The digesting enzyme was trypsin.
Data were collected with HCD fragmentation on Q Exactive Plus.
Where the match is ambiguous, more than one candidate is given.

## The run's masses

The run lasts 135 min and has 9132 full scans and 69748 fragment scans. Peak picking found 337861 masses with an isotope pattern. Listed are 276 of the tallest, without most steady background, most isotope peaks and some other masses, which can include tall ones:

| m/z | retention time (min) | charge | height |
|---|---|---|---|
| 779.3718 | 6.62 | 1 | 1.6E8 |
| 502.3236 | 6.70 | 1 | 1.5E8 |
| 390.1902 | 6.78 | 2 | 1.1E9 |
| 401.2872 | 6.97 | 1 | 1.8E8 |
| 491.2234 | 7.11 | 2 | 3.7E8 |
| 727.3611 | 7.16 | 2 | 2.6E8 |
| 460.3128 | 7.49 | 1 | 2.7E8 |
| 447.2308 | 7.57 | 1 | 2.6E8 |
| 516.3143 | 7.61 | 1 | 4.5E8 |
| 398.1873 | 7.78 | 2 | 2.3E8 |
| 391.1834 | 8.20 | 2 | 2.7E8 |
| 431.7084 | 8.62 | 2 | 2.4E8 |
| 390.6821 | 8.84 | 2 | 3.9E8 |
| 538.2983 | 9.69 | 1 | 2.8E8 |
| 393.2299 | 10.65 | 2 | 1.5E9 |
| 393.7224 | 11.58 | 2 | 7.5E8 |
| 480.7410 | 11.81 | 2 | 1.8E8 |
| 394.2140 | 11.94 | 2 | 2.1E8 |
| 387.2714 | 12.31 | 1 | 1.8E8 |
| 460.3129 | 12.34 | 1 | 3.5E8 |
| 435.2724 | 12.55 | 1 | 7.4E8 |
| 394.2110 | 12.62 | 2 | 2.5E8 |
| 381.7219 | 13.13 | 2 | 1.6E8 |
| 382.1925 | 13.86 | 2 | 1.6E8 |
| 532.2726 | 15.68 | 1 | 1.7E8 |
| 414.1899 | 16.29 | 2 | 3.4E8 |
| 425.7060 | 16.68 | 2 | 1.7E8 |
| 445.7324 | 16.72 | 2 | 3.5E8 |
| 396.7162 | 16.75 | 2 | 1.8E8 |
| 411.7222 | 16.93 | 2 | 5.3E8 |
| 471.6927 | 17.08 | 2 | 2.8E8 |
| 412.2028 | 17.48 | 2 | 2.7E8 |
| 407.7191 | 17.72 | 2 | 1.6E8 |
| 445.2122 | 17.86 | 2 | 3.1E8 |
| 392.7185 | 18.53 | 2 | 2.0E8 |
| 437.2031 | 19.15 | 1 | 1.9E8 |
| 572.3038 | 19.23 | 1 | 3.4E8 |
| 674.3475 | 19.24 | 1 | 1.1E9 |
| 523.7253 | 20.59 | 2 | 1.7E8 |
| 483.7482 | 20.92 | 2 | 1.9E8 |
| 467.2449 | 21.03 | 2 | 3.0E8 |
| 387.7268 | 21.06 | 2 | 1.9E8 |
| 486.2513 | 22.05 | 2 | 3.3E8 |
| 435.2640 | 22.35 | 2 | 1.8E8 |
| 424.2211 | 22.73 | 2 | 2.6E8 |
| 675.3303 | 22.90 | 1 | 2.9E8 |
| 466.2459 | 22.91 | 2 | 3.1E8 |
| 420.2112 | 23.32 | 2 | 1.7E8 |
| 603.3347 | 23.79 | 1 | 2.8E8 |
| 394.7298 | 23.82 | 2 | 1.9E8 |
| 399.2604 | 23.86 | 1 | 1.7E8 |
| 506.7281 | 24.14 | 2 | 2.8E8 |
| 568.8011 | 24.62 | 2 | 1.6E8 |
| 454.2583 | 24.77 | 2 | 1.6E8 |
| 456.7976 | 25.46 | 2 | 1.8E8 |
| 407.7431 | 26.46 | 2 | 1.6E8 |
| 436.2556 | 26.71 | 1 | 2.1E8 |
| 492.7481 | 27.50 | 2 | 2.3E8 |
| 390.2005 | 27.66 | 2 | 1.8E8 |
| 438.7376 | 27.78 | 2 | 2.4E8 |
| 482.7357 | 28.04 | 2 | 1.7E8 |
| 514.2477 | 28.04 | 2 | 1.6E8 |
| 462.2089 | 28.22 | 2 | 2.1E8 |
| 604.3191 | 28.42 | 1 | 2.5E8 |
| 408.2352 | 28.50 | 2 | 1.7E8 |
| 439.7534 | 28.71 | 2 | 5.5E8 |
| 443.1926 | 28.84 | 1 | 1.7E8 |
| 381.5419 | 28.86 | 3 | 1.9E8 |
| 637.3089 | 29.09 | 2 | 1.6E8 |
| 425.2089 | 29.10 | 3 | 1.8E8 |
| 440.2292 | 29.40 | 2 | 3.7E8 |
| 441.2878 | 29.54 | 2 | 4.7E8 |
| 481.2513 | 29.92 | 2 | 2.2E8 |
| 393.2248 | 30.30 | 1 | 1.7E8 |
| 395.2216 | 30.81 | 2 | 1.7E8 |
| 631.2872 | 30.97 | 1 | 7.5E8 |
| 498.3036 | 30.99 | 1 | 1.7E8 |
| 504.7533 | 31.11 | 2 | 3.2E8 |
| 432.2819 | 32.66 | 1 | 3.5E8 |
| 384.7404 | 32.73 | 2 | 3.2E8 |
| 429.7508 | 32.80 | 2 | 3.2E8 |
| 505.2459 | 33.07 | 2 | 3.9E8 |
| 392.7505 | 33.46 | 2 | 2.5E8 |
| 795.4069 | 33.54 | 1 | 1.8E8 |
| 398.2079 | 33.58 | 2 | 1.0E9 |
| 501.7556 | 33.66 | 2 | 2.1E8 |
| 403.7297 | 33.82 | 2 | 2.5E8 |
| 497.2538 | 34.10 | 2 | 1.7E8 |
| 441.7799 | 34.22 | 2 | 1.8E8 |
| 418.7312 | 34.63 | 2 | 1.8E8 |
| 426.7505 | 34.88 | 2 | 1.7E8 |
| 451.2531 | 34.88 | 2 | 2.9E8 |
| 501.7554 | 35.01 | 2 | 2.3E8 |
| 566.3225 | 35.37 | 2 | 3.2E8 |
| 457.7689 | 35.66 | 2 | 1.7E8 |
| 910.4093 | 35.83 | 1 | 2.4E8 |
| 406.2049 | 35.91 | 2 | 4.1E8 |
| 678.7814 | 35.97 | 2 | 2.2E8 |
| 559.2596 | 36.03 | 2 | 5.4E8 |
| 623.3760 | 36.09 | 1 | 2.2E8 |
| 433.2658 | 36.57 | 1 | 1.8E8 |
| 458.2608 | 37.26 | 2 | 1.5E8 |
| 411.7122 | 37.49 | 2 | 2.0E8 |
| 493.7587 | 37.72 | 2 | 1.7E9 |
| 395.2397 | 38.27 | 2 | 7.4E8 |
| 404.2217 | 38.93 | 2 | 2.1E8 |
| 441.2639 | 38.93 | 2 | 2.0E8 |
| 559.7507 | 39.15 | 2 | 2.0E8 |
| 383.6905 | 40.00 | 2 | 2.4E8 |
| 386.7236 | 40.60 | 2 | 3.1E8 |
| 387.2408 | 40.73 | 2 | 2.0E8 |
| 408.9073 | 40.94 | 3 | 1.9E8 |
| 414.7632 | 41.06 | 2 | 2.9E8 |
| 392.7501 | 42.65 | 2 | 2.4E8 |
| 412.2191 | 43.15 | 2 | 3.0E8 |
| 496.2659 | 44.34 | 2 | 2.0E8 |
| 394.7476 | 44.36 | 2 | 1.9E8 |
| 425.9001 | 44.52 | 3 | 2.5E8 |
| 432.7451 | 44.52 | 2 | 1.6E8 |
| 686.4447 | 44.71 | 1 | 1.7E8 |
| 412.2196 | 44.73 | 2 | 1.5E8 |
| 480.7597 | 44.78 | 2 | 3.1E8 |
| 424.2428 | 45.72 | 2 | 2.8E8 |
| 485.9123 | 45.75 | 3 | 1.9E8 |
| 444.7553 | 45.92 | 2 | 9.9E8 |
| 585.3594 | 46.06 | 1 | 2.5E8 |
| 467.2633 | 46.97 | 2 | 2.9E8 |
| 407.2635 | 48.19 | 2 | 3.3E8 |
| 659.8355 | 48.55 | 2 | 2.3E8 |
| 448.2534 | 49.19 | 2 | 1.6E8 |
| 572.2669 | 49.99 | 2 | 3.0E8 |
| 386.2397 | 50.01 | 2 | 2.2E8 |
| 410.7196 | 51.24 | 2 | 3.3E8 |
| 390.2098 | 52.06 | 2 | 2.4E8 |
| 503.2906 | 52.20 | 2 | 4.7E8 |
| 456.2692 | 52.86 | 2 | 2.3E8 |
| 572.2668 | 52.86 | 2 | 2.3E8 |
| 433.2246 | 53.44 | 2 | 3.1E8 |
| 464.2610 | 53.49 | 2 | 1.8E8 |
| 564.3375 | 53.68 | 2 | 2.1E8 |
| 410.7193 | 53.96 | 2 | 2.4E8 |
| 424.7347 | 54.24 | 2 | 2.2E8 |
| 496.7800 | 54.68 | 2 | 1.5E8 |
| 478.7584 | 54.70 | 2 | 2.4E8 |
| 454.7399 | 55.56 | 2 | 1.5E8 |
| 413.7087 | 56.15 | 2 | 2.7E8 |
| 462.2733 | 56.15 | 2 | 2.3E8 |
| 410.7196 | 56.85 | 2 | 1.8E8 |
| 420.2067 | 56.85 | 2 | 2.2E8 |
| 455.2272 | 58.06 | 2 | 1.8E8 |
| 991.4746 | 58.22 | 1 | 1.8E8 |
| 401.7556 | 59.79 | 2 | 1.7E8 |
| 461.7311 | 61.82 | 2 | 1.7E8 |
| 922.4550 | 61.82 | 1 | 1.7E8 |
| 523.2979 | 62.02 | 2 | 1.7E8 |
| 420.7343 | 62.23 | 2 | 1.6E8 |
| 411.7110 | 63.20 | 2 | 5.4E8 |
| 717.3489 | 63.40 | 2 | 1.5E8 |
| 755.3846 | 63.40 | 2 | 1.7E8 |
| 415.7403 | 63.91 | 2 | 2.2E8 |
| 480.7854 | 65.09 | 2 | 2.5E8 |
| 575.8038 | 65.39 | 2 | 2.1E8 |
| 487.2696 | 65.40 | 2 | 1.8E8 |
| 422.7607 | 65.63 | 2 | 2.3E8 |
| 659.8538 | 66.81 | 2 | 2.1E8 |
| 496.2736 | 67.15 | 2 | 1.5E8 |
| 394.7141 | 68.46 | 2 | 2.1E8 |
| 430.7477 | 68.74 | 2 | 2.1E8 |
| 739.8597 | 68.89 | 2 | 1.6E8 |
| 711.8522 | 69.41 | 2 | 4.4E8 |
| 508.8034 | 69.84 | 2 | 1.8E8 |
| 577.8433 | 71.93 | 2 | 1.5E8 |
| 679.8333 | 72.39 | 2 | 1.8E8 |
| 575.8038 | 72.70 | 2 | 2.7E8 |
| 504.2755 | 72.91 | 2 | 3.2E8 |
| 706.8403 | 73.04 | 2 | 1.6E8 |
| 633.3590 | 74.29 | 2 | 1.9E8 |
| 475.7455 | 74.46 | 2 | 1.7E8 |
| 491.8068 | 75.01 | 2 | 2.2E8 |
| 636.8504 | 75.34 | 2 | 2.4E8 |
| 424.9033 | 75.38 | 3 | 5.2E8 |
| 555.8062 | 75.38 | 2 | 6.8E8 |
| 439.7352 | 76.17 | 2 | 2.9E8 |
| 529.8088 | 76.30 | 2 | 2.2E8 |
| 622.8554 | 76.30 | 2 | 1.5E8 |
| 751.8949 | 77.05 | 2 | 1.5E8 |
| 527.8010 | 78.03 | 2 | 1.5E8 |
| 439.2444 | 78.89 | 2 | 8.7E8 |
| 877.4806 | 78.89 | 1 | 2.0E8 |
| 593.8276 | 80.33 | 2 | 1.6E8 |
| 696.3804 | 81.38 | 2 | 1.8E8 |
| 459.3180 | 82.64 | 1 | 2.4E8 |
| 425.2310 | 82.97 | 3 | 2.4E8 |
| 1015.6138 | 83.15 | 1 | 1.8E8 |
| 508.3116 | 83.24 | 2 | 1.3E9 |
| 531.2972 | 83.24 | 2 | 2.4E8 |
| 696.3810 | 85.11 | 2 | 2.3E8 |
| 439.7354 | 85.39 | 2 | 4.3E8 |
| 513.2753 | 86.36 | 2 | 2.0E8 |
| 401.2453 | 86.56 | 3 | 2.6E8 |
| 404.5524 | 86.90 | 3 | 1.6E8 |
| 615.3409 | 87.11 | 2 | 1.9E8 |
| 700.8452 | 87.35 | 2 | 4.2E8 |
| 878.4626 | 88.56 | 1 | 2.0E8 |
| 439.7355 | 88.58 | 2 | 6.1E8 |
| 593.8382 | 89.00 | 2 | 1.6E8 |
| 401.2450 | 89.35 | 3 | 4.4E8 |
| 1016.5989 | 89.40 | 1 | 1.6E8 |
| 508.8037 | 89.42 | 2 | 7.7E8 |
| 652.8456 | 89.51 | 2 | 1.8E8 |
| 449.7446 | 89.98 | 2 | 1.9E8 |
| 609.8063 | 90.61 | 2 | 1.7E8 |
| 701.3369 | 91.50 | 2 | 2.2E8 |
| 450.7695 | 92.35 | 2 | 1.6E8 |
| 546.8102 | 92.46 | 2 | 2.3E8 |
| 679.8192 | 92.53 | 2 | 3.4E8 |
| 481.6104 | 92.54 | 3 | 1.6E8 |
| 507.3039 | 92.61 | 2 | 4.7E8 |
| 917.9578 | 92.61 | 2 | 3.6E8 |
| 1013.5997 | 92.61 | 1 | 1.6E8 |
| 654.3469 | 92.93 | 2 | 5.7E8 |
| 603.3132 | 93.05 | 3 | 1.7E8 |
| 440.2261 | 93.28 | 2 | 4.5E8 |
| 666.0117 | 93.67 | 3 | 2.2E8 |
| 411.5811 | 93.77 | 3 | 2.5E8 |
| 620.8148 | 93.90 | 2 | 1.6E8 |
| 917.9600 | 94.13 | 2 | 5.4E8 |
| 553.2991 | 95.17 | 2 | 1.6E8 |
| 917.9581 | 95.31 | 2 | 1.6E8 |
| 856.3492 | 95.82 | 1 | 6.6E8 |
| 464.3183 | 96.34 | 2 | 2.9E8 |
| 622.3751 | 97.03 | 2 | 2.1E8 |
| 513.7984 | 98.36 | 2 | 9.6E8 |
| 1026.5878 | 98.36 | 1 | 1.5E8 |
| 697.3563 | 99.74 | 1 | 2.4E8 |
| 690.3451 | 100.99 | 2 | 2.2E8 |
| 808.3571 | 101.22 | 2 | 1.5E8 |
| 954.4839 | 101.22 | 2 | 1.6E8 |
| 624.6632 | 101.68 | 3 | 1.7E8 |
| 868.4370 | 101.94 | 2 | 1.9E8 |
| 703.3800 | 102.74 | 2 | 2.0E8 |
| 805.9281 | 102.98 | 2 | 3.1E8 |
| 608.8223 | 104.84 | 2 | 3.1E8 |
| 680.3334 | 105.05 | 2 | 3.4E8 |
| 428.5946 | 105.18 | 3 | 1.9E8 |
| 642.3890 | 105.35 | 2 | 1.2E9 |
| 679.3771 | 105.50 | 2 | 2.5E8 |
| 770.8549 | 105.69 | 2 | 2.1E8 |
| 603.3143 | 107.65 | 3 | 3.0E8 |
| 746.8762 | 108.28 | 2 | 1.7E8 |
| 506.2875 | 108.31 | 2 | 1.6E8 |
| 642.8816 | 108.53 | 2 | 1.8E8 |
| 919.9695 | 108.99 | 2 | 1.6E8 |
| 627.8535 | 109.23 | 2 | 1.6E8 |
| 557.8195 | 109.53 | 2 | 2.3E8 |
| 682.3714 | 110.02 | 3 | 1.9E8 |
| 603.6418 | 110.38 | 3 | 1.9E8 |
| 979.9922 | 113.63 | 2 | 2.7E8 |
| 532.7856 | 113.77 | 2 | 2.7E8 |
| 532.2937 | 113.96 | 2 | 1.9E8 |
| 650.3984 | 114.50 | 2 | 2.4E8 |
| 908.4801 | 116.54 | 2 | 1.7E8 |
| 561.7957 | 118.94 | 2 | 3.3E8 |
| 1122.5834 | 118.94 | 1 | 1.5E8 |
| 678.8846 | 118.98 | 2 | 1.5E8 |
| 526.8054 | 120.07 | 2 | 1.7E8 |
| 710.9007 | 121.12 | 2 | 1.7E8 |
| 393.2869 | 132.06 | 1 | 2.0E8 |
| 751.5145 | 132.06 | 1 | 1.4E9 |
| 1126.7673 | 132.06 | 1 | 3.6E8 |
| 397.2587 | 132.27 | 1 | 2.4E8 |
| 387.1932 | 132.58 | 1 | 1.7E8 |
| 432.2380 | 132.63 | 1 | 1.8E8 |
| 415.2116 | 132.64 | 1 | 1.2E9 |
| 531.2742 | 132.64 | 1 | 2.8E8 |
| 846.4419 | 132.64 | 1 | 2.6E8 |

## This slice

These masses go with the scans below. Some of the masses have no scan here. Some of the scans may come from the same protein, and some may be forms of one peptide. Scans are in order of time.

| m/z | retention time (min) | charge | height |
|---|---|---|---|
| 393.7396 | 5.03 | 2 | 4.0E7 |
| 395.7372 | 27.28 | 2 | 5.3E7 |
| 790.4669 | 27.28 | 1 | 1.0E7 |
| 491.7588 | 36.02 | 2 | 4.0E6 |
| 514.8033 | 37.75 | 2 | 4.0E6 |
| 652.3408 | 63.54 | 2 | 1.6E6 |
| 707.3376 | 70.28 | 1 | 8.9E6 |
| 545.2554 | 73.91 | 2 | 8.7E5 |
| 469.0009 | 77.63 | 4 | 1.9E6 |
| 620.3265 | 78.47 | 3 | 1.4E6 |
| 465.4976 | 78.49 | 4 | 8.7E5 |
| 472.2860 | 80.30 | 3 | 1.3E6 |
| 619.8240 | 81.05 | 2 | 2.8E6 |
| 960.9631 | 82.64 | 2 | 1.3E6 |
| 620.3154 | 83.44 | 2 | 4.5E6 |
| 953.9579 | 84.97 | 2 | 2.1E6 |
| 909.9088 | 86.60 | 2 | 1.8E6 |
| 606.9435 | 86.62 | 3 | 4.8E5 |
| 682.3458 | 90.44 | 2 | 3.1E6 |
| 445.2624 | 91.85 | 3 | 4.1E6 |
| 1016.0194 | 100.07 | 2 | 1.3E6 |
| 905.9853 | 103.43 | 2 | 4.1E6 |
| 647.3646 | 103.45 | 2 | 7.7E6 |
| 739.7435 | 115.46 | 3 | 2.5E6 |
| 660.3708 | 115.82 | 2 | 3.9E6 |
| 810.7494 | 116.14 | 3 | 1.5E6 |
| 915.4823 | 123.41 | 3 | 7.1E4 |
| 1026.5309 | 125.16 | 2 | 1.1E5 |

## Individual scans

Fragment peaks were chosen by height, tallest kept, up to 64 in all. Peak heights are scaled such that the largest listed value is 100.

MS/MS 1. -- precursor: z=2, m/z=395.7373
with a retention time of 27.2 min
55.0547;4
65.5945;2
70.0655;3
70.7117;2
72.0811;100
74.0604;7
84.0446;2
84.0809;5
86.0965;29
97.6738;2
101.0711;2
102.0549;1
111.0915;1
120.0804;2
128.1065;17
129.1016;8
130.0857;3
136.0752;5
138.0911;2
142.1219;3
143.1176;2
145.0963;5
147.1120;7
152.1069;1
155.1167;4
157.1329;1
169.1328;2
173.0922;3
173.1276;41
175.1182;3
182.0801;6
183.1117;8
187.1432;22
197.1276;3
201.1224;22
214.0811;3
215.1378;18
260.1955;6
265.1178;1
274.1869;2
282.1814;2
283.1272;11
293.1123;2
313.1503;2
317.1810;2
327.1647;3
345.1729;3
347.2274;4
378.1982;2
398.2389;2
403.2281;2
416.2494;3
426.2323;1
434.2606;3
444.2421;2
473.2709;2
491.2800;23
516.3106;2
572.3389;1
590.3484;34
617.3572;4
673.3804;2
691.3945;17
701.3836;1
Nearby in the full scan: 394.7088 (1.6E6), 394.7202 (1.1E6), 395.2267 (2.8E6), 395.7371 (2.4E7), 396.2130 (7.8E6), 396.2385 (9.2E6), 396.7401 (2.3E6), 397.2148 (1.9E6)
Identified fragments:
y1: 147.1120
y2: 260.1955
y3: 347.2274
y4: 434.2606
y5: 491.2800
y6: 590.3484
y7: 691.3945
b2: 201.1224
b5: 444.2421
y1-H2O: 129.1016
y1-NH3: 130.0857
y4-H2O: 416.2494
y5-H2O: 473.2709
y6-H2O: 572.3389
y7-H2O: 673.3804
b2-H2O: 183.1117
b3-H2O: 282.1814
b5-H2O: 426.2323
a2: 173.1276
int TVGS: 345.1729
imm. V: 72.0811
imm. T: 74.0604
imm. K-NH3: 84.0809
imm. L/I: 86.0965
Peptide candidates: {"VTVGSSLK": "high"}

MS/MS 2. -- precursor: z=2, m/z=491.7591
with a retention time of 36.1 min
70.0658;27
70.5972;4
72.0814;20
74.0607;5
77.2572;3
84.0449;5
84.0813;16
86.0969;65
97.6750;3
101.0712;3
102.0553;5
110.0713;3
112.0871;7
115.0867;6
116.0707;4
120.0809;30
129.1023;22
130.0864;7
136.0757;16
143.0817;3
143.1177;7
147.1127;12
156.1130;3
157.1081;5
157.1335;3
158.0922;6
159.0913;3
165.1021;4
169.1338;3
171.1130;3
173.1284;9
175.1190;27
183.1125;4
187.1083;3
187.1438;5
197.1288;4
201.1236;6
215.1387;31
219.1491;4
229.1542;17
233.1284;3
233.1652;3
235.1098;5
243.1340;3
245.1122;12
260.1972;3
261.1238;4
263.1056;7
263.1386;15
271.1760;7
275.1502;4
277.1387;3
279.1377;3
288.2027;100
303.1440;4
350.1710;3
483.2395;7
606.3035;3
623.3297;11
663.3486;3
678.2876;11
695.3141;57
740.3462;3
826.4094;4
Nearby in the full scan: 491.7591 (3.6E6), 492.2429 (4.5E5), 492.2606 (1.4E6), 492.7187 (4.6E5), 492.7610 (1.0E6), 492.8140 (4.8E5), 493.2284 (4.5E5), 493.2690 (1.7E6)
Identified fragments:
y1: 175.1190
y2: 288.2027
y5: 663.3486
y6: 826.4094
b3: 483.2395
b5: 695.3141
y1-H2O: 157.1081
y1-NH3: 158.0922
y2-NH3: 271.1760
b2-NH3: 303.1440
b5-NH3: 678.2876
int YP-CO: 233.1284
int YP: 261.1238
imm. P: 70.0658
imm. L/I: 86.0969
imm. R-NH3: 112.0871
imm. Y: 136.0757
Peptide candidates: {"RYYPDLR": "high"}

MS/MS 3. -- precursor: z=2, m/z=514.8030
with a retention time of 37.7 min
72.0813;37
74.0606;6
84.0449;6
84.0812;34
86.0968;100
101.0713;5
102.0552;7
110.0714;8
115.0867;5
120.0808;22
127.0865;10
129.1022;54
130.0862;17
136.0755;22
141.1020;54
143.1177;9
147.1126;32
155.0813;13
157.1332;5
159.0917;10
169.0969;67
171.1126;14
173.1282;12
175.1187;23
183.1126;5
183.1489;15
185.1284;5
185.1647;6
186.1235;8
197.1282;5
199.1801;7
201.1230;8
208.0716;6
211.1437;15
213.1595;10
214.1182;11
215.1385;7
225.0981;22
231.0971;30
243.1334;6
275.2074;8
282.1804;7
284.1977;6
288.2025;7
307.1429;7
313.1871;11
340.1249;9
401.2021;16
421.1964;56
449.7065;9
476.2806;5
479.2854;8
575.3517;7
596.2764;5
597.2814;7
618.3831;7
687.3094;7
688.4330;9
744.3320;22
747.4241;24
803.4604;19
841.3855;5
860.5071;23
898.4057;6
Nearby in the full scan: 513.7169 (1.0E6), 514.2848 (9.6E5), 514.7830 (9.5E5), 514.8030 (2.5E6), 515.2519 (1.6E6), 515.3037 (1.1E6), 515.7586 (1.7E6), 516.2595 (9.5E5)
Identified fragments:
y1: 147.1126
y2: 275.2074
y5: 618.3831
y6: 747.4241
y7: 860.5071
b2: 169.0969
b3: 282.1804
y1-H2O: 129.1022
y1-NH3: 130.0862
a2: 141.1020
imm. T: 74.0606
imm. E-H2O: 84.0449
imm. K-NH3: 84.0812
imm. L/I: 86.0968
imm. E: 102.0552
Peptide candidates: {"(+26)-AAIEETLKK": "low"}

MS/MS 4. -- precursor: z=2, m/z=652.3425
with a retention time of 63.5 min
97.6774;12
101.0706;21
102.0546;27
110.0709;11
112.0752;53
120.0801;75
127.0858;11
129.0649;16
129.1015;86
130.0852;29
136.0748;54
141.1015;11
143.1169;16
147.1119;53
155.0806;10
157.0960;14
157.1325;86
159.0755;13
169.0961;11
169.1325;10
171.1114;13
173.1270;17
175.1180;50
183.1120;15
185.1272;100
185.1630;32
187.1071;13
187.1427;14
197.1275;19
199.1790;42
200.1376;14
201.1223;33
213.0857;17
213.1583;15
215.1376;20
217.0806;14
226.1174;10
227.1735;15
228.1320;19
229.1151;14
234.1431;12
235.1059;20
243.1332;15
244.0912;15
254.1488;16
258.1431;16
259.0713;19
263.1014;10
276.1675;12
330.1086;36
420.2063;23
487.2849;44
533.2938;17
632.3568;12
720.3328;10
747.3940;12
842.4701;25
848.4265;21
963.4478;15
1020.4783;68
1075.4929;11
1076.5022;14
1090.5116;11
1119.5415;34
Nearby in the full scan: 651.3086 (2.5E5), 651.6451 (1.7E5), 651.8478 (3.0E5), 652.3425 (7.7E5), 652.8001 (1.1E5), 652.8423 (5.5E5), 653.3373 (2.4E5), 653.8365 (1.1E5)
Identified fragments:
y1: 147.1119
y4: 420.2063
y5: 533.2938
y6: 632.3568
y7: 747.3940
y8: 848.4265
y9: 963.4478
y10: 1020.4783
y11: 1119.5415
b2: 185.1272
y1-H2O: 129.1015
y1-NH3: 130.0852
y2-H2O: 258.1431
a2: 157.1325
imm. E: 102.0546
Peptide candidates: {"ALVGDTDVISGEK": "high"}

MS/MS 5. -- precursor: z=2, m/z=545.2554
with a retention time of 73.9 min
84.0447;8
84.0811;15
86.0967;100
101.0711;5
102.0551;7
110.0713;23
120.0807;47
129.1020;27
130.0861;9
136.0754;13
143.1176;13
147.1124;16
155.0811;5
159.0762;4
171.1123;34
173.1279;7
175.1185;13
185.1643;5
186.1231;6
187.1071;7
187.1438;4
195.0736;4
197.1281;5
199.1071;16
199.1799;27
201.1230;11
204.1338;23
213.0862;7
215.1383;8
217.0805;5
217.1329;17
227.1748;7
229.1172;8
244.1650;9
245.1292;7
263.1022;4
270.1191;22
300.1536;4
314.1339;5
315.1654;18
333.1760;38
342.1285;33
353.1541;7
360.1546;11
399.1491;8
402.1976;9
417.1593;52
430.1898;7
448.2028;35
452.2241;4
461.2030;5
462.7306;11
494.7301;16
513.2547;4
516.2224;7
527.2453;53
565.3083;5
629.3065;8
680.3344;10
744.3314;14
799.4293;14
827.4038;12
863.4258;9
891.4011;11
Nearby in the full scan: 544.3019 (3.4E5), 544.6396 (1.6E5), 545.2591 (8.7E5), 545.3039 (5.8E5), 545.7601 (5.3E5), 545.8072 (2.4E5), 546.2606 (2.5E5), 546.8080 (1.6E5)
Identified fragments:
y3: 270.1191
y5: 516.2224
y6: 629.3065
y7: 744.3314
y8: 891.4011
y9^2: 494.7301
b2: 199.1071
b4: 461.2030
y4-CH4SO: 353.1541
y5-CH4SO: 452.2241
y6-CH4SO: 565.3083
y7-CH4SO: 680.3344
y8-CH4SO: 827.4038
y9-CH4SO^2: 462.7306
a2: 171.1123
p-CH4SO^2: 513.2547
int PFD: 360.1546
imm. L/I: 86.0967
imm. H: 110.0713
imm. F: 120.0807
Peptide candidates: {"TPFDLVM(ox)HGG": "high"}

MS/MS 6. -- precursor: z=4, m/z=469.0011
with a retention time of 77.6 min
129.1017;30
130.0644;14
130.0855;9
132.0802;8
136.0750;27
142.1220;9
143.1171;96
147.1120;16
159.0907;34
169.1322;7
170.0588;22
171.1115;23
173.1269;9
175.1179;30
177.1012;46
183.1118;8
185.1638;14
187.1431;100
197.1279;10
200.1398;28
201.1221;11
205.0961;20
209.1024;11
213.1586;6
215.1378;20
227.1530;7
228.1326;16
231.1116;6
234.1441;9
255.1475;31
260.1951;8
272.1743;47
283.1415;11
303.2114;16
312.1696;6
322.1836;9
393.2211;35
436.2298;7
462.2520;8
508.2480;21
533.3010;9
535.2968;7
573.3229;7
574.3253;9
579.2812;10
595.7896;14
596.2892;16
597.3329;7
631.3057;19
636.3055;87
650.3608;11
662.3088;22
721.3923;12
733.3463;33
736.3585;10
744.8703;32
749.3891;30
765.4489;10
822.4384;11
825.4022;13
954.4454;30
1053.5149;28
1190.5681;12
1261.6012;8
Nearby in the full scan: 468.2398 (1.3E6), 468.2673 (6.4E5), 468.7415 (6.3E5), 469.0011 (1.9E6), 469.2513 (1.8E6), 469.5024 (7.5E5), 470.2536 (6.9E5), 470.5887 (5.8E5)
Identified fragments: no ion series assigned
Peptide candidates: unidentified

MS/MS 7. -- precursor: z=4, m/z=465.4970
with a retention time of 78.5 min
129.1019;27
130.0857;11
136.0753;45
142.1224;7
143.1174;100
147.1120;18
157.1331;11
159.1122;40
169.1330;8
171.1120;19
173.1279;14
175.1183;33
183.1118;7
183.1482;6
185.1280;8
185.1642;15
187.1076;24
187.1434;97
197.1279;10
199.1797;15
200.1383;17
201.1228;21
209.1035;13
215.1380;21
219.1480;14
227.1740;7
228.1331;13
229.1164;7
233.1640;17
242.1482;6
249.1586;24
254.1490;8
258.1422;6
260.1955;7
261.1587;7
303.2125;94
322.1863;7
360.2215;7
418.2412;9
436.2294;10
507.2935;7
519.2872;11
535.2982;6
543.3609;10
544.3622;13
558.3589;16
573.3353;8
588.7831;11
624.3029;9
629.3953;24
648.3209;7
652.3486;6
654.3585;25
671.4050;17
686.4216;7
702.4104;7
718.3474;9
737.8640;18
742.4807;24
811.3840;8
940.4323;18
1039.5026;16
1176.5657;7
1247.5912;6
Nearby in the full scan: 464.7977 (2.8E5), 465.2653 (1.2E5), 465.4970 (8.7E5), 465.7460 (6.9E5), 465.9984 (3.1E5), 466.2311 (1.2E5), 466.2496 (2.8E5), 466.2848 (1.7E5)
Identified fragments:
y1: 175.1183
y2: 303.2125
y3: 418.2412
y4: 519.2872
y5: 648.3209
y6: 811.3840
y7: 940.4323
y8: 1039.5026
y9: 1176.5657
y9^2: 588.7831
y10: 1247.5912
y10^2: 624.3029
y12^2: 737.8640
b2: 171.1120
b3-H2O: 254.1490
a2: 143.1174
int IAH: 322.1863
int NIAH: 436.2294
imm. Y: 136.0753
Peptide candidates: {"GITINIAHVEYETDKR": "high"}

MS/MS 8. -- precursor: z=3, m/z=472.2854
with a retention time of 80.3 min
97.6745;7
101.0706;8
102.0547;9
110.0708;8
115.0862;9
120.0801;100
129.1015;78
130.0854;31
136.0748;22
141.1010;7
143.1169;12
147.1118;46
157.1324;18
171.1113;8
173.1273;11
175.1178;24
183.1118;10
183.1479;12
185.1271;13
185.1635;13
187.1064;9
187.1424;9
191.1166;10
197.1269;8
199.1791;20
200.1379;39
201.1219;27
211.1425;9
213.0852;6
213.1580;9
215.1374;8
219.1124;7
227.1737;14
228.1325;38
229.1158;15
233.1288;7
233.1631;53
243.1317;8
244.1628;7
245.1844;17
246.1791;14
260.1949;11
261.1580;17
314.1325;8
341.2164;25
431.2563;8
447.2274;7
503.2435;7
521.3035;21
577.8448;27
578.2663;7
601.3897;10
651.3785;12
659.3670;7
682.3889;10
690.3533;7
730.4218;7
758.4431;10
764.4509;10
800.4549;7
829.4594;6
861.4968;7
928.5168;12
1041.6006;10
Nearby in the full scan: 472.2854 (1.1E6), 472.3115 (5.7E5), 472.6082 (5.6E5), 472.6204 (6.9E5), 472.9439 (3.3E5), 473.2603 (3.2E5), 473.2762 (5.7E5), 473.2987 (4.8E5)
Identified fragments:
y1: 147.1118
y2: 246.1791
y7: 800.4549
y8: 928.5168
y9: 1041.6006
y9^2: 521.3035
y10^2: 577.8448
y11^2: 651.3785
b2: 261.1580
y1-H2O: 129.1015
y1-NH3: 130.0854
a2: 233.1631
imm. Q: 101.0706
imm. E: 102.0547
imm. F: 120.0801
Peptide candidates: {"LFILQARPETVK": "high"}

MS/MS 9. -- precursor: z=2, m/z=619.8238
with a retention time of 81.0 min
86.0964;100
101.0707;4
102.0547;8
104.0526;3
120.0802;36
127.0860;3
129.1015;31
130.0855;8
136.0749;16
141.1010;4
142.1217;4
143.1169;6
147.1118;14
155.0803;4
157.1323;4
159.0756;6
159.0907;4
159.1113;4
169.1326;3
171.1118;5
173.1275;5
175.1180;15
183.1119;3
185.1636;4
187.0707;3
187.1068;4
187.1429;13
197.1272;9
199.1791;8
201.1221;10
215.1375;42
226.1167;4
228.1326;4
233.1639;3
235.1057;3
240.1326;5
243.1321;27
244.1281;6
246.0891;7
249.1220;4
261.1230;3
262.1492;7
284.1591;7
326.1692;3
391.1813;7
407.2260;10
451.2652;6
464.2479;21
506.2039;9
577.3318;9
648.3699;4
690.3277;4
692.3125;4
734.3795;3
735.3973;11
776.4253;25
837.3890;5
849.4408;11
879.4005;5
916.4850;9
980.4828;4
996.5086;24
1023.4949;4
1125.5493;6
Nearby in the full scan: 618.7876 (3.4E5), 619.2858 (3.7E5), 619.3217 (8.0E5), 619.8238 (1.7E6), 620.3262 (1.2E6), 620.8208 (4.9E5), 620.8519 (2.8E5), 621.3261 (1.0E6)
Identified fragments:
y1: 147.1118
y3: 407.2260
y4: 464.2479
y5: 577.3318
y6: 648.3699
y7: 735.3973
y8: 849.4408
y9: 996.5086
y10: 1125.5493
b2: 243.1321
y1-H2O: 129.1015
y1-NH3: 130.0855
a2: 215.1375
int GP-CO: 127.0860
int LG-CO: 143.1169
int GP: 155.0803
int SA: 159.0756
int LG: 171.1118
int PY: 261.1230
imm. L/I: 86.0964
imm. E: 102.0547
imm. F: 120.0802
imm. Y: 136.0749
Peptide candidates: {"IEFNSALGPYK": "high"}

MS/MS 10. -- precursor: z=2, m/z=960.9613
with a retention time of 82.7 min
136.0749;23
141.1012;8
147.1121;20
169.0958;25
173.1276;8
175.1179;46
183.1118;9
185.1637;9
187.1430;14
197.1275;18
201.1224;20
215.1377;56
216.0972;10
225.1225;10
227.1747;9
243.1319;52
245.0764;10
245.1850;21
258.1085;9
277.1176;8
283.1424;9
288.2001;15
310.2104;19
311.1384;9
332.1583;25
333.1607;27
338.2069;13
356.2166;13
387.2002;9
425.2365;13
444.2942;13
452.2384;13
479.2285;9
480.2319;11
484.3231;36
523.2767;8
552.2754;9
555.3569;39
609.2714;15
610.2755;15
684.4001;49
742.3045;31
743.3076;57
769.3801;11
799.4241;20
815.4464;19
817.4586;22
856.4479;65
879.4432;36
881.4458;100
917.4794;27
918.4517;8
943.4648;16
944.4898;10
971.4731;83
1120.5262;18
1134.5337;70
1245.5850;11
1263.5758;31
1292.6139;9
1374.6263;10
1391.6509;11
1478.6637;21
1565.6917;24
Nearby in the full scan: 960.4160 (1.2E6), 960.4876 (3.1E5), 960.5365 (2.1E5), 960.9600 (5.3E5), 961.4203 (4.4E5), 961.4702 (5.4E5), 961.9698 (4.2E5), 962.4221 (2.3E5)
Identified fragments: no ion series assigned
Peptide candidates: none found

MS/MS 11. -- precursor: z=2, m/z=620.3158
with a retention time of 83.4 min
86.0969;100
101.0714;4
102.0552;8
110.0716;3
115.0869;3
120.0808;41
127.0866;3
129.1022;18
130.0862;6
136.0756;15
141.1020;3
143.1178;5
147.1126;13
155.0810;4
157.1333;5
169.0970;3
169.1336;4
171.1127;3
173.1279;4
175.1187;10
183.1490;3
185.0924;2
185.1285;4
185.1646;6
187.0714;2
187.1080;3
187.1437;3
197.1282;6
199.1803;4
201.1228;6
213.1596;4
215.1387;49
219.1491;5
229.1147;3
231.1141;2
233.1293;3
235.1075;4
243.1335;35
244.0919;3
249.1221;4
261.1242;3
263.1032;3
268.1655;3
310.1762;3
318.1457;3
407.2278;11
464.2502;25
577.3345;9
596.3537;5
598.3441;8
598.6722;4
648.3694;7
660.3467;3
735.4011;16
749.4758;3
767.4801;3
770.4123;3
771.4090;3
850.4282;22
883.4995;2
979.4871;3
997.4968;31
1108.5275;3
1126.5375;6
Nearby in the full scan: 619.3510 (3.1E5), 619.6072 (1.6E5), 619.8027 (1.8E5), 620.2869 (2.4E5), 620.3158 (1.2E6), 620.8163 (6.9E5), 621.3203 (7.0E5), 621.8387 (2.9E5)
Relative to scan 9, the neutral mass is about 0.98 Da heavier. Recurring here: that scan's b2, y1, y3, y4, y5, y6 and y7. Moved by the same mass: scan 9's y8 to 850.4282, y9 to 997.4968, y10 to 1126.5375.
Identified fragments:
y1: 147.1126
y2: 310.1762
y3: 407.2278
y4: 464.2502
y5: 577.3345
y6: 648.3694
y7: 735.4011
y8: 850.4282
y9: 997.4968
y10: 1126.5375
b2: 243.1335
y1-H2O: 129.1022
y1-NH3: 130.0862
y9-H2O: 979.4871
y10-H2O: 1108.5275
a2: 215.1387
int GP-CO: 127.0866
int LG-CO: 143.1178
int GP: 155.0810
int AL-CO: 157.1333
int LG: 171.1127
int AL: 185.1285
int PY-CO: 233.1293
int FN(deam)-CO: 235.1075
int PY: 261.1242
int FN(deam): 263.1032
int LGP: 268.1655
int GPY: 318.1457
imm. L/I: 86.0969
imm. E: 102.0552
imm. F: 120.0808
imm. Y: 136.0756
Peptide candidates: {"IEFN(deam)SALGPYK": "high"}

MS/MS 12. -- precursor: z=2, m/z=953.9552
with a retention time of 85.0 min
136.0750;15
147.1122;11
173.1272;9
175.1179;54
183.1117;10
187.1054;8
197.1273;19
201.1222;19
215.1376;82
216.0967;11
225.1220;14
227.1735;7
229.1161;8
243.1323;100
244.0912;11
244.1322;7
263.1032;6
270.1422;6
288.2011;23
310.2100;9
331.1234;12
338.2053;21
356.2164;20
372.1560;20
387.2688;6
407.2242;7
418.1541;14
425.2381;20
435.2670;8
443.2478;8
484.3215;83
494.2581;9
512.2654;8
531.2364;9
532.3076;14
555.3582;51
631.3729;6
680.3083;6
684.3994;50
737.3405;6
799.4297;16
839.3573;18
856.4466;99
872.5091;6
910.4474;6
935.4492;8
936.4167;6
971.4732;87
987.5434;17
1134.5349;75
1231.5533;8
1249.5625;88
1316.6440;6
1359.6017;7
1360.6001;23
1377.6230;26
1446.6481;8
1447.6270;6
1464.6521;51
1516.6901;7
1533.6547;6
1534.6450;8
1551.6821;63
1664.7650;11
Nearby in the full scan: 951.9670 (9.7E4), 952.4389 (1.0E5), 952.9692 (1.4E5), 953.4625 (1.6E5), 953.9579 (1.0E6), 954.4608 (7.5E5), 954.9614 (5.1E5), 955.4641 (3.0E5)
Identified fragments:
y1: 175.1179
y2: 288.2011
y3: 387.2688
y4: 484.3215
y5: 555.3582
y6: 684.3994
y7: 799.4297
y8: 856.4466
y9: 971.4732
y10: 1134.5349
y11: 1249.5625
y12: 1377.6230
y13: 1464.6521
y14: 1551.6821
y15: 1664.7650
b2: 243.1323
b3: 356.2164
b4: 443.2478
b8: 936.4167
y11-H2O: 1231.5533
y12-H2O: 1359.6017
y12-NH3: 1360.6001
y12-H2O^2: 680.3083
y13-H2O: 1446.6481
y13-NH3: 1447.6270
y14-NH3: 1534.6450
b2-H2O: 225.1220
b3-H2O: 338.2053
b4-H2O: 425.2381
b5-H2O: 512.2654
a2: 215.1376
int LS-CO: 173.1272
int LS-H2O: 183.1117
int PV: 197.1273
int LS: 201.1222
int SQ: 216.0967
int LL: 227.1735
int QD: 244.0912
int PVI: 310.2100
int SQD: 331.1234
int SSQD: 418.1541
imm. Y: 136.0750
Peptide candidates: {"ELLSSQDYDGDEAPVIR": "high"}

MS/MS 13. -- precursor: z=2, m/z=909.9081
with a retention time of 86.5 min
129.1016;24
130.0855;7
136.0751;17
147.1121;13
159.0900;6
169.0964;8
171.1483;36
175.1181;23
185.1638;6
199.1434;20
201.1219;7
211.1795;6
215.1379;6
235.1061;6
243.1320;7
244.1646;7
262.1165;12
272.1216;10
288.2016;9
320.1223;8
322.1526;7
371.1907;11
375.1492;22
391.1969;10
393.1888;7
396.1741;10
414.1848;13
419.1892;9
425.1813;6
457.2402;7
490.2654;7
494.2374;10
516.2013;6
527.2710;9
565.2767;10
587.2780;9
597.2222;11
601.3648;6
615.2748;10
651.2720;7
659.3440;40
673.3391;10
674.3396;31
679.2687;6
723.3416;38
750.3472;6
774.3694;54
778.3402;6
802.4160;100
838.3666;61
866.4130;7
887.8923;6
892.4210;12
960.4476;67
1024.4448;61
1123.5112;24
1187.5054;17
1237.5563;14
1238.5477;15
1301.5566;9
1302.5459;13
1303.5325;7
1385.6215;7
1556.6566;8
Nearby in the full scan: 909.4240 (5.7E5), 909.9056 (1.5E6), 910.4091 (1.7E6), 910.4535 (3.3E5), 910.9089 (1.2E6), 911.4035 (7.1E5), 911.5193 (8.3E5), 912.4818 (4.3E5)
Identified fragments:
y1: 175.1181
y2: 322.1526
y3: 393.1888
y4: 494.2374
y5: 565.2767
y7: 723.3416
y8: 838.3666
y9: 1024.4448
y10: 1187.5054
y11: 1301.5566
y11^2: 651.2720
b2: 199.1434
b4: 371.1907
y7-CH4SO: 659.3440
y8-CH4SO: 774.3694
y9-CH4SO: 960.4476
y10-CH4SO: 1123.5112
y11-CH4SO: 1237.5563
b6-NH3: 615.2748
b7-NH3: 778.3402
a2: 171.1483
int VGD: 272.1216
int GDF: 320.1223
int VGDF: 419.1892
int FNY: 425.1813
imm. Y: 136.0751
imm. W: 159.0900
Peptide candidates: {"VVGDFNYWDGTATAM(ox)R": "high"}

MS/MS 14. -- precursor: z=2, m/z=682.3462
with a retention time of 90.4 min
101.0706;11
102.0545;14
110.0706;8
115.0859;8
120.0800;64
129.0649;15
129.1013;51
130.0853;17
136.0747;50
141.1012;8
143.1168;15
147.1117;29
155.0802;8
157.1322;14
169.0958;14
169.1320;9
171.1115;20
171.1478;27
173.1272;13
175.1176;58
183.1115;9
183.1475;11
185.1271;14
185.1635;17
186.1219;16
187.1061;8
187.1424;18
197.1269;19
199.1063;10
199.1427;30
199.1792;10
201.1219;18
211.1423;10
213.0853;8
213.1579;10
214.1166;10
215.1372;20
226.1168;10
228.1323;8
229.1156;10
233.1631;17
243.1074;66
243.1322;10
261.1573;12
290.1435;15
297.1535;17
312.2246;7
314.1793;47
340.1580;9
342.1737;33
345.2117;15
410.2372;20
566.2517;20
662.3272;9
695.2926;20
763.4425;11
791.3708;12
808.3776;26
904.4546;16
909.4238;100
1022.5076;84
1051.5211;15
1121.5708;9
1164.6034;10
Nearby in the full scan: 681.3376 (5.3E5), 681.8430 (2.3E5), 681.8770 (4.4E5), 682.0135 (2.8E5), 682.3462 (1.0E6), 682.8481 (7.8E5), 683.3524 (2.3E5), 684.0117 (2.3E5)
Identified fragments:
y1: 175.1176
y2: 290.1435
y4: 566.2517
y5: 695.2926
y6: 808.3776
y7: 909.4238
y8: 1022.5076
y9: 1121.5708
b2: 129.0649
b3: 243.1074
b4: 342.1737
a2: 101.0706
a4: 314.1793
int VI-CO: 185.1635
int NV-CO: 186.1219
int IT-CO: 187.1424
int IT-H2O: 197.1269
int VI: 213.1579
int NV: 214.1166
int IT: 215.1372
int LE: 243.1322
imm. E: 102.0545
imm. F: 120.0800
Peptide candidates: {"AGNVITLEFEDR": "high"}

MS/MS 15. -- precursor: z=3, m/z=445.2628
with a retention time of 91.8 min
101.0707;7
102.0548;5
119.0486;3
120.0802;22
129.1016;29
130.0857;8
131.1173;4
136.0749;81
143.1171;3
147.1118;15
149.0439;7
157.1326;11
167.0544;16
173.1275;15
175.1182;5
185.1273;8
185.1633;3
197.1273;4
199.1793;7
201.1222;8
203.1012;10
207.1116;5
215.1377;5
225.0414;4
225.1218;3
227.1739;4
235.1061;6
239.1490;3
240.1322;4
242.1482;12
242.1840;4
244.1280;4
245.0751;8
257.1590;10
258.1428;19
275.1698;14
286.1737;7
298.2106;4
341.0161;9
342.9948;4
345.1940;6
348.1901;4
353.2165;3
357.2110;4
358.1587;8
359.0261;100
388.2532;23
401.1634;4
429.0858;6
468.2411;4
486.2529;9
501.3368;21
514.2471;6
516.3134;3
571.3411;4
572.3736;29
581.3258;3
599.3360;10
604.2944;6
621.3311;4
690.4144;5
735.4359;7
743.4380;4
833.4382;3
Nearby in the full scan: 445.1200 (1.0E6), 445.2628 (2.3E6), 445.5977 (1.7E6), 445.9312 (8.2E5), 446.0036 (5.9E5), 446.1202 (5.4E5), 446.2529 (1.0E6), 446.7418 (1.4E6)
Identified fragments:
y1: 147.1118
y2: 275.1698
y3: 388.2532
y4: 501.3368
y5: 572.3736
y6: 735.4359
b2: 242.1840
b3: 357.2110
b4: 486.2529
b5: 599.3360
b7: 833.4382
y1-H2O: 129.1016
y1-NH3: 130.0857
y2-H2O: 257.1590
y2-NH3: 258.1428
b4-H2O: 468.2411
b5-H2O: 581.3258
a5: 571.3411
int AIL: 298.2106
int LYA: 348.1901
int DEL: 358.1587
imm. Q: 101.0707
imm. E: 102.0548
imm. Y: 136.0749
Peptide candidates: {"LKDELYAILQK": "high"}

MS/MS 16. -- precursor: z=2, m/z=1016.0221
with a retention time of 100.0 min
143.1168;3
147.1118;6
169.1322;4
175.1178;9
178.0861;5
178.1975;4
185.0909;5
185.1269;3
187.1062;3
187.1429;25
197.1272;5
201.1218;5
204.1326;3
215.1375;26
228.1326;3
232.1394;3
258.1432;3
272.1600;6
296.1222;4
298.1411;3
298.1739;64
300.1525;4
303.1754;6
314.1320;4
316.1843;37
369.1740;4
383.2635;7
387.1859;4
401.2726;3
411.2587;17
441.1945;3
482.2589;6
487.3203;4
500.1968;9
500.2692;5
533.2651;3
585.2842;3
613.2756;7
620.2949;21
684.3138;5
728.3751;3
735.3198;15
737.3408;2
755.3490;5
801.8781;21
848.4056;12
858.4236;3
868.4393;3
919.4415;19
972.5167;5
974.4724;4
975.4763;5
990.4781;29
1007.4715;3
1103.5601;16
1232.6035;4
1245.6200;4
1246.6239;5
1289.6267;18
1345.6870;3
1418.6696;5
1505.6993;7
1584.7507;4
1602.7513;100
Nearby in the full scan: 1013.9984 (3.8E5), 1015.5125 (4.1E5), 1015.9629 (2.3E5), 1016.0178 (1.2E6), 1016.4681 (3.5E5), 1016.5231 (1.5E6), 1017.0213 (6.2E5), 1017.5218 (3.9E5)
Identified fragments:
y1: 175.1178
y2: 232.1394
y3: 303.1754
y5: 533.2651
y6: 620.2949
y7: 735.3198
y8: 848.4056
y9: 919.4415
y10: 990.4781
y11: 1103.5601
y12: 1232.6035
y13: 1289.6267
y14: 1418.6696
y15: 1505.6993
y16: 1602.7513
y16^2: 801.8781
y17^2: 858.4236
b2: 215.1375
b3: 316.1843
y16-H2O: 1584.7507
b2-H2O: 197.1272
b3-H2O: 298.1739
b4-H2O: 411.2587
a2: 187.1429
int PS: 185.0909
int IA: 185.1269
int PSE-H2O: 296.1222
int GEI: 300.1525
int PSE: 314.1320
int AIDS: 387.1859
int PSEGE: 500.1968
int PSEGEI: 613.2756
Peptide candidates: {"TLTIPSEGEIAAIDSTEAGR": "fairly high"}

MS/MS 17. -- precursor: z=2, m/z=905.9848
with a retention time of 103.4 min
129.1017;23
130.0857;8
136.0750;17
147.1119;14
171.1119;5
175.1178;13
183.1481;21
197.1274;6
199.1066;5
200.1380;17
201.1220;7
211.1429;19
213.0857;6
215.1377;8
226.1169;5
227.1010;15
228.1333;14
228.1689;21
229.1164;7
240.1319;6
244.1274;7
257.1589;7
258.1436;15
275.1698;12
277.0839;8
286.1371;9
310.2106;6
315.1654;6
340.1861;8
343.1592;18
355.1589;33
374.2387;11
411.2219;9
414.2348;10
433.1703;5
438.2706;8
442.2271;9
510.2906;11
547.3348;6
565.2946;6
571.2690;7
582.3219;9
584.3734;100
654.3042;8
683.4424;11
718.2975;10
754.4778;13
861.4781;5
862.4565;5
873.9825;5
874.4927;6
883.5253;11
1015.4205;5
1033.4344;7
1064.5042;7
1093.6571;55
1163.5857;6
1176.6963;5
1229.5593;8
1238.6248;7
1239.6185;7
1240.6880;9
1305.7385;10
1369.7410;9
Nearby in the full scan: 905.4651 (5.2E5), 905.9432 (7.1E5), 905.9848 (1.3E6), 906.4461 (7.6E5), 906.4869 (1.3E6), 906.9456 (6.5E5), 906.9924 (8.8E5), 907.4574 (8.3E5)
Identified fragments:
y1: 147.1119
y2: 275.1698
y3: 374.2387
y5: 584.3734
y6: 683.4424
y7: 754.4778
y8: 883.5253
y10: 1093.6571
y10^2: 547.3348
y11: 1240.6880
y12: 1369.7410
b3: 286.1371
b4: 343.1592
b5: 442.2271
b6: 571.2690
b7: 718.2975
y1-H2O: 129.1017
y1-NH3: 130.0857
y2-H2O: 257.1589
y11-CH4SO: 1176.6963
y12-CH4SO: 1305.7385
b7-CH4SO: 654.3042
b12-CH4SO: 1163.5857
a3: 258.1436
a4: 315.1654
a5: 414.2348
p-CH4SO^2: 873.9825
int LG: 171.1119
int PL-CO: 183.1481
int VP: 197.1274
int VQ-CO: 200.1380
int DL-CO: 201.1220
int PL: 211.1429
int VQ: 228.1333
int DL: 229.1164
int EM(ox): 277.0839
int VPL: 310.2106
int PLE: 340.1861
int PLEA: 411.2219
int GVEM(ox): 433.1703
int PLVQ: 438.2706
int PLEAV: 510.2906
Peptide candidates: {"GDLGVEM(ox)PLEAVPLVQK": "high"}

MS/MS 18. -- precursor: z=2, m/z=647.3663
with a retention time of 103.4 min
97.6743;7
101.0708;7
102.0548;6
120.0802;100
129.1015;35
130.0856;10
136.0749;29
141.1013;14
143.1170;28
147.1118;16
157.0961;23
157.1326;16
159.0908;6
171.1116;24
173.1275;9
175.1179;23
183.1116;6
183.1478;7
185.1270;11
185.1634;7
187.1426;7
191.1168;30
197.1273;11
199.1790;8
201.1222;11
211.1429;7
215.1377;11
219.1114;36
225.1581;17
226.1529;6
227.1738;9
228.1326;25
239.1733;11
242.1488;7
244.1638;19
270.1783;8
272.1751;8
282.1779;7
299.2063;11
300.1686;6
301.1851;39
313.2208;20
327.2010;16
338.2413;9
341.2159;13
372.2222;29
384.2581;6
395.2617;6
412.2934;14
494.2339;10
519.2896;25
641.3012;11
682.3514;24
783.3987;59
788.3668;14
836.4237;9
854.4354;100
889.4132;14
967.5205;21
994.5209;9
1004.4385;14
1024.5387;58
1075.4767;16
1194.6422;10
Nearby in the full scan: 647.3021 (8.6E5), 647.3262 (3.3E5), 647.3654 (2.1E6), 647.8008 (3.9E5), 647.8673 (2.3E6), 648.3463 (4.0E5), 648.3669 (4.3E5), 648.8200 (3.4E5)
Identified fragments:
y1: 147.1118
y2: 244.1638
y3: 301.1851
y4: 372.2222
y5: 519.2896
y6: 682.3514
y7: 783.3987
y8: 854.4354
y9: 967.5205
y10: 1024.5387
y12: 1194.6422
b2: 157.0961
b3: 270.1783
b4: 327.2010
y1-NH3: 130.0856
y2-H2O: 226.1529
y8-H2O: 836.4237
a2: 129.1015
a4: 299.2063
int GL-CO: 143.1170
int LA-CO: 157.1326
int GL: 171.1116
int LA: 185.1270
int FA-CO: 191.1168
int FA: 219.1114
int GLG: 228.1326
int GLA: 242.1488
int GLGL: 341.2159
imm. F: 120.0802
imm. Y: 136.0749
Peptide candidates: {"VGLGLATYFAGPK": "high"}

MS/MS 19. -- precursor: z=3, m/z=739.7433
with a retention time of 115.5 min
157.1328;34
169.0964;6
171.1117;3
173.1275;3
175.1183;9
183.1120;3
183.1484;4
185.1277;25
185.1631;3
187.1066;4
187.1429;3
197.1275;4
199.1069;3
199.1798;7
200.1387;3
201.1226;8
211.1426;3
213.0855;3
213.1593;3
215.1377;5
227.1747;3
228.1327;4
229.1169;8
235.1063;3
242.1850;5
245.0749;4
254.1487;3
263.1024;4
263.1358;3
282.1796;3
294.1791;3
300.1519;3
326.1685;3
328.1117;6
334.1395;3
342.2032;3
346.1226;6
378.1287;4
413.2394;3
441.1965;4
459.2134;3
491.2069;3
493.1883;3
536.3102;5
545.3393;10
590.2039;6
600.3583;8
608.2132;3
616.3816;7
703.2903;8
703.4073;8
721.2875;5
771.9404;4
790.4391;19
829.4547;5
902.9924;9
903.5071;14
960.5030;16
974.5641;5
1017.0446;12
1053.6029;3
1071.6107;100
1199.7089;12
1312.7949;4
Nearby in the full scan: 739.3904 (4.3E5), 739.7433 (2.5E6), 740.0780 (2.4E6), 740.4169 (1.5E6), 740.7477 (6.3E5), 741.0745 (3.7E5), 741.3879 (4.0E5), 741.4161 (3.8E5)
Identified fragments:
y1: 175.1183
y5: 545.3393
y6: 616.3816
y7: 703.4073
y8: 790.4391
y10: 974.5641
y11: 1071.6107
y11^2: 536.3102
y12: 1199.7089
y12^2: 600.3583
y13: 1312.7949
y15^2: 771.9404
y16^2: 829.4547
y17^2: 902.9924
y18^2: 960.5030
y19^2: 1017.0446
b2: 185.1277
b4: 413.2394
y11-H2O: 1053.6029
a2: 157.1328
int PA: 169.0964
int GL: 171.1117
int LS-CO: 173.1275
int LS-H2O: 183.1120
int LV-CO: 185.1631
int TL-CO: 187.1429
int TL-H2O: 197.1275
int LI-CO: 199.1798
int LS: 201.1226
int LV: 213.1593
int TL: 215.1377
int LI: 227.1747
int ID: 229.1169
int DF-CO: 235.1063
int LK: 242.1850
int DE: 245.0749
int DF: 263.1024
int PAL: 282.1796
int DET-H2O: 328.1117
int LID: 342.2032
int DET: 346.1226
int DFD: 378.1287
int FDET: 493.1883
Peptide candidates: {"ALIDFDETLKPALSSAGLVTR": "high"}

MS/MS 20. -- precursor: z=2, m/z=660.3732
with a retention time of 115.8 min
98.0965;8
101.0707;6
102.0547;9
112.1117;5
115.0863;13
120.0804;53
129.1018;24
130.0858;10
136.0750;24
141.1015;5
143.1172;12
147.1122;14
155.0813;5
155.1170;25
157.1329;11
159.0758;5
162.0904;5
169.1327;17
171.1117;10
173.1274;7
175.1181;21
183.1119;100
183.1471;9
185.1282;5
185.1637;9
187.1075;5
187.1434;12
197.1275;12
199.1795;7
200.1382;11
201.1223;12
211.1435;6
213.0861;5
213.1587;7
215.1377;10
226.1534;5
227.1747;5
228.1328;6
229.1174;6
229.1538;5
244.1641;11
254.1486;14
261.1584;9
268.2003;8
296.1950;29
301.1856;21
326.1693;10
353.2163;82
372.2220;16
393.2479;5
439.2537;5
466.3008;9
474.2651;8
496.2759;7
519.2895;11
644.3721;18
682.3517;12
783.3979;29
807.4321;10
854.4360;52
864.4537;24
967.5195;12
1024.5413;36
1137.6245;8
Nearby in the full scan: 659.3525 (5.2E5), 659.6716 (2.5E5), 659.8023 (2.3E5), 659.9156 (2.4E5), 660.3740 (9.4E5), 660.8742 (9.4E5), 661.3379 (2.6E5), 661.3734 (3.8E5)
Against scan 18, the neutral mass is about 26.01 Da heavier. Shared peaks include scan 18's y3, y4, y5, y6, y7, y8, y9 and y10. Shifted by that mass: that scan's b2 to 183.1119, b3 to 296.1950, b4 to 353.2163.
Identified fragments:
y1: 147.1122
y2: 244.1641
y3: 301.1856
y4: 372.2220
y5: 519.2895
y6: 682.3517
y7: 783.3979
y8: 854.4360
y9: 967.5195
y10: 1024.5413
y11: 1137.6245
b2: 183.1119
b3: 296.1950
b4: 353.2163
b5: 466.3008
y1-H2O: 129.1018
y1-NH3: 130.0858
y2-H2O: 226.1534
a1: 98.0965
a2: 155.1170
a3: 268.2003
int GL-CO: 143.1172
int GP: 155.0813
int LA-CO: 157.1329
int GL: 171.1117
int LA: 185.1282
int GLG: 228.1328
imm. F: 120.0804
imm. Y: 136.0750
Peptide candidates: {"(+26)-VGLGLATYFAGPK": "fairly high"}

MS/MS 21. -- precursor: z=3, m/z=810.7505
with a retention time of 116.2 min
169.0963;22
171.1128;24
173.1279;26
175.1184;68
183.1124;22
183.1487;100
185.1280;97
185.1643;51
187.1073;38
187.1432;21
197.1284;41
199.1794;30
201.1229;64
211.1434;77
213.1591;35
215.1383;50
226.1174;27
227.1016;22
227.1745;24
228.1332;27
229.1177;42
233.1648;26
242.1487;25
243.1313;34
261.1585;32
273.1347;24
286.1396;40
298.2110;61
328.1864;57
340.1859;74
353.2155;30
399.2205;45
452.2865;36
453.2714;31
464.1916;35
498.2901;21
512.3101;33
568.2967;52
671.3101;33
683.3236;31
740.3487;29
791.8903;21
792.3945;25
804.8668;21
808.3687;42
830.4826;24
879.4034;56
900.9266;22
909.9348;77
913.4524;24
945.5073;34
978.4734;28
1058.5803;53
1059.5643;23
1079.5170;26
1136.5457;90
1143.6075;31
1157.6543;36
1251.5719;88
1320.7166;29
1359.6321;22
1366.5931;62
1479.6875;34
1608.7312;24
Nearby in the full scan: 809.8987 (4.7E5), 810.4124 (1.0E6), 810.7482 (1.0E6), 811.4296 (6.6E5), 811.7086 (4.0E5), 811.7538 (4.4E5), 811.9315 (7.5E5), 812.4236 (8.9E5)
Identified fragments:
y1: 175.1184
y5: 671.3101
y6: 808.3687
y7: 879.4034
y8: 978.4734
y9: 1079.5170
y10: 1136.5457
y11: 1251.5719
y12: 1366.5931
y13: 1479.6875
y13^2: 740.3487
y14: 1608.7312
y14^2: 804.8668
y16^2: 909.9348
b2: 185.1280
b3: 298.2110
b5: 512.3101
y16-H2O^2: 900.9266
int IVD: 328.1864
int PIE: 340.1859
int PIEL: 453.2714
int PIELD: 568.2967
int PIELDN(deam): 683.3236
Peptide candidates: {"ALIVDVPIELDN(deam)GTVAHFEGYR selected as M+1": "fairly high"}

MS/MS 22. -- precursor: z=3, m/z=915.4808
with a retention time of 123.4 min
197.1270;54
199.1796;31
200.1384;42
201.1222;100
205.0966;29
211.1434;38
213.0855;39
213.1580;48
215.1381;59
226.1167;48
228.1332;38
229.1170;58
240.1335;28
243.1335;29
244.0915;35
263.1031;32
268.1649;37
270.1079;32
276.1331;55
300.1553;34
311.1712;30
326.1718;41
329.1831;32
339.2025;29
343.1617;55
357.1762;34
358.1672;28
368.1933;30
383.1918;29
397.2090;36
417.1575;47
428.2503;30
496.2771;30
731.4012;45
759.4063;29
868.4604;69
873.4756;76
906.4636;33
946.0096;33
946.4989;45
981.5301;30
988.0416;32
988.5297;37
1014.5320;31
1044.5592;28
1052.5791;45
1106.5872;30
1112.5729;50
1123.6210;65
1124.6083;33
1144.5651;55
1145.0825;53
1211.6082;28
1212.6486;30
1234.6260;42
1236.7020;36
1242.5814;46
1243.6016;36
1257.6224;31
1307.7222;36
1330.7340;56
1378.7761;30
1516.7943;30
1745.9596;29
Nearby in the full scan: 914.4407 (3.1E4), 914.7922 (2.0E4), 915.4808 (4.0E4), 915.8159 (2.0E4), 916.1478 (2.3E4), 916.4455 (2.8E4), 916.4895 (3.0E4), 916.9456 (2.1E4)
Identified fragments:
y7: 731.4012
y8: 868.4604
y10: 1052.5791
y11: 1123.6210
y12: 1236.7020
y14: 1378.7761
y18: 1745.9596
y18^2: 873.4756
y21^2: 988.0416
b2: 205.0966
b3: 276.1331
y6-NH3^2: 329.1831
y11-NH3: 1106.5872
int APA: 240.1335
int LEG: 300.1553
int APAA: 311.1712
int PAAQ: 368.1933
Peptide candidates: {"GFAFVTM(ox)ASAPAAQAAIAALHGSLLEGR": "fairly high"}

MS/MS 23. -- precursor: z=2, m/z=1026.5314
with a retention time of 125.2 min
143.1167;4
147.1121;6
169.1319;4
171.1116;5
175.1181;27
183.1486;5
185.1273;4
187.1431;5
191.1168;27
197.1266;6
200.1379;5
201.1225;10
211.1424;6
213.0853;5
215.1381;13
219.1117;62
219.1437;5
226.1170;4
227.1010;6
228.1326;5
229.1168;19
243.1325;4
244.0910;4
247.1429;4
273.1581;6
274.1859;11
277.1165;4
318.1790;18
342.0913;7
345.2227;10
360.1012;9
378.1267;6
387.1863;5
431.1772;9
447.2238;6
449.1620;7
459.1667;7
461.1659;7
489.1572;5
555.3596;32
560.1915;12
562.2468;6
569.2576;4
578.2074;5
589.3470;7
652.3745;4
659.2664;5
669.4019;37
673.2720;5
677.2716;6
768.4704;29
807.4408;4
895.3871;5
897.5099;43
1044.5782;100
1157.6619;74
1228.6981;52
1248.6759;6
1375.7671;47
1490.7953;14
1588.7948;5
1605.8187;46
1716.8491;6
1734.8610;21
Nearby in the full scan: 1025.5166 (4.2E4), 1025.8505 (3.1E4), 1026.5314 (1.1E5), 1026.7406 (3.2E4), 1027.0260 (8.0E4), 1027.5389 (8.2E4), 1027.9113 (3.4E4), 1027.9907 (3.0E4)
Identified fragments:
y1: 175.1181
y2: 274.1859
y3: 345.2227
y5: 555.3596
y6: 669.4019
y7: 768.4704
y8: 897.5099
y9: 1044.5782
y10: 1157.6619
y11: 1228.6981
y12: 1375.7671
y13: 1490.7953
y14: 1605.8187
y15: 1734.8610
b2: 219.1117
b3: 318.1790
b4: 447.2238
b5: 562.2468
b6: 677.2716
b8: 895.3871
y6-NH3: 652.3745
y14-NH3: 1588.7948
y15-H2O: 1716.8491
b6-H2O: 659.2664
a2: 191.1168
int AV-CO: 143.1167
int AV: 171.1116
int PL-CO: 183.1486
int AL: 185.1273
int VE-CO: 201.1225
int PL: 211.1424
int VE: 229.1168
int FV: 247.1429
int FE: 277.1165
int EN(deam)D-H2O: 342.0913
int EN(deam)D: 360.1012
int N(deam)DF: 378.1267
int N(deam)DFA: 449.1620
int VEN(deam)D: 459.1667
Peptide candidates: {"AFVEN(deam)DFALFEVNPLAVR": "high"}

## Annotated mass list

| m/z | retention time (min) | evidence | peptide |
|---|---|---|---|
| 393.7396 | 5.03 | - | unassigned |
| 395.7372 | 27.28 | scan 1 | VTVGSSLK |
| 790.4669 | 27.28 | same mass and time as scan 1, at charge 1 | VTVGSSLK |
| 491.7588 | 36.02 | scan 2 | RYYPDLR |
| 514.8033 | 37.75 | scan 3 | (+26)-AAIEETLKK (uncertain) |
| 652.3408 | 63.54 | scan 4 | ALVGDTDVISGEK |
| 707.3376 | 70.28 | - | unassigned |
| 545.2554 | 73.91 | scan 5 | TPFDLVM(ox)HGG |
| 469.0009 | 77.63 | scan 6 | unassigned |
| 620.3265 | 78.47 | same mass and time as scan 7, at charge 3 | GITINIAHVEYETDKR |
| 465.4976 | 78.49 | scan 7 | GITINIAHVEYETDKR |
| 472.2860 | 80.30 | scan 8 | LFILQARPETVK |
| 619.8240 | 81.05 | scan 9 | IEFNSALGPYK |
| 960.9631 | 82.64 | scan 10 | unassigned |
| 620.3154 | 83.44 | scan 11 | IEFN(deam)SALGPYK |
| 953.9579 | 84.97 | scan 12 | ELLSSQDYDGDEAPVIR |
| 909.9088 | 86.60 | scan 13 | VVGDFNYWDGTATAM(ox)R |
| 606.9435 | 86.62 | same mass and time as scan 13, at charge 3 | VVGDFNYWDGTATAM(ox)R |
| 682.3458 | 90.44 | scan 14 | AGNVITLEFEDR |
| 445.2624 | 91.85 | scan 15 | LKDELYAILQK |
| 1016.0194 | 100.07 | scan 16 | TLTIPSEGEIAAIDSTEAGR |
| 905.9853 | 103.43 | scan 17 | GDLGVEM(ox)PLEAVPLVQK |
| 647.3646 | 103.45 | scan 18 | VGLGLATYFAGPK |
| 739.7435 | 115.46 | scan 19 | ALIDFDETLKPALSSAGLVTR |
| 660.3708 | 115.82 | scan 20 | (+26)-VGLGLATYFAGPK |
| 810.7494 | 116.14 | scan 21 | ALIVDVPIELDN(deam)GTVAHFEGYR selected as M+1 |
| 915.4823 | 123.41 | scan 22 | GFAFVTM(ox)ASAPAAQAAIAALHGSLLEGR |
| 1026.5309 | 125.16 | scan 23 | AFVEN(deam)DFALFEVNPLAVR |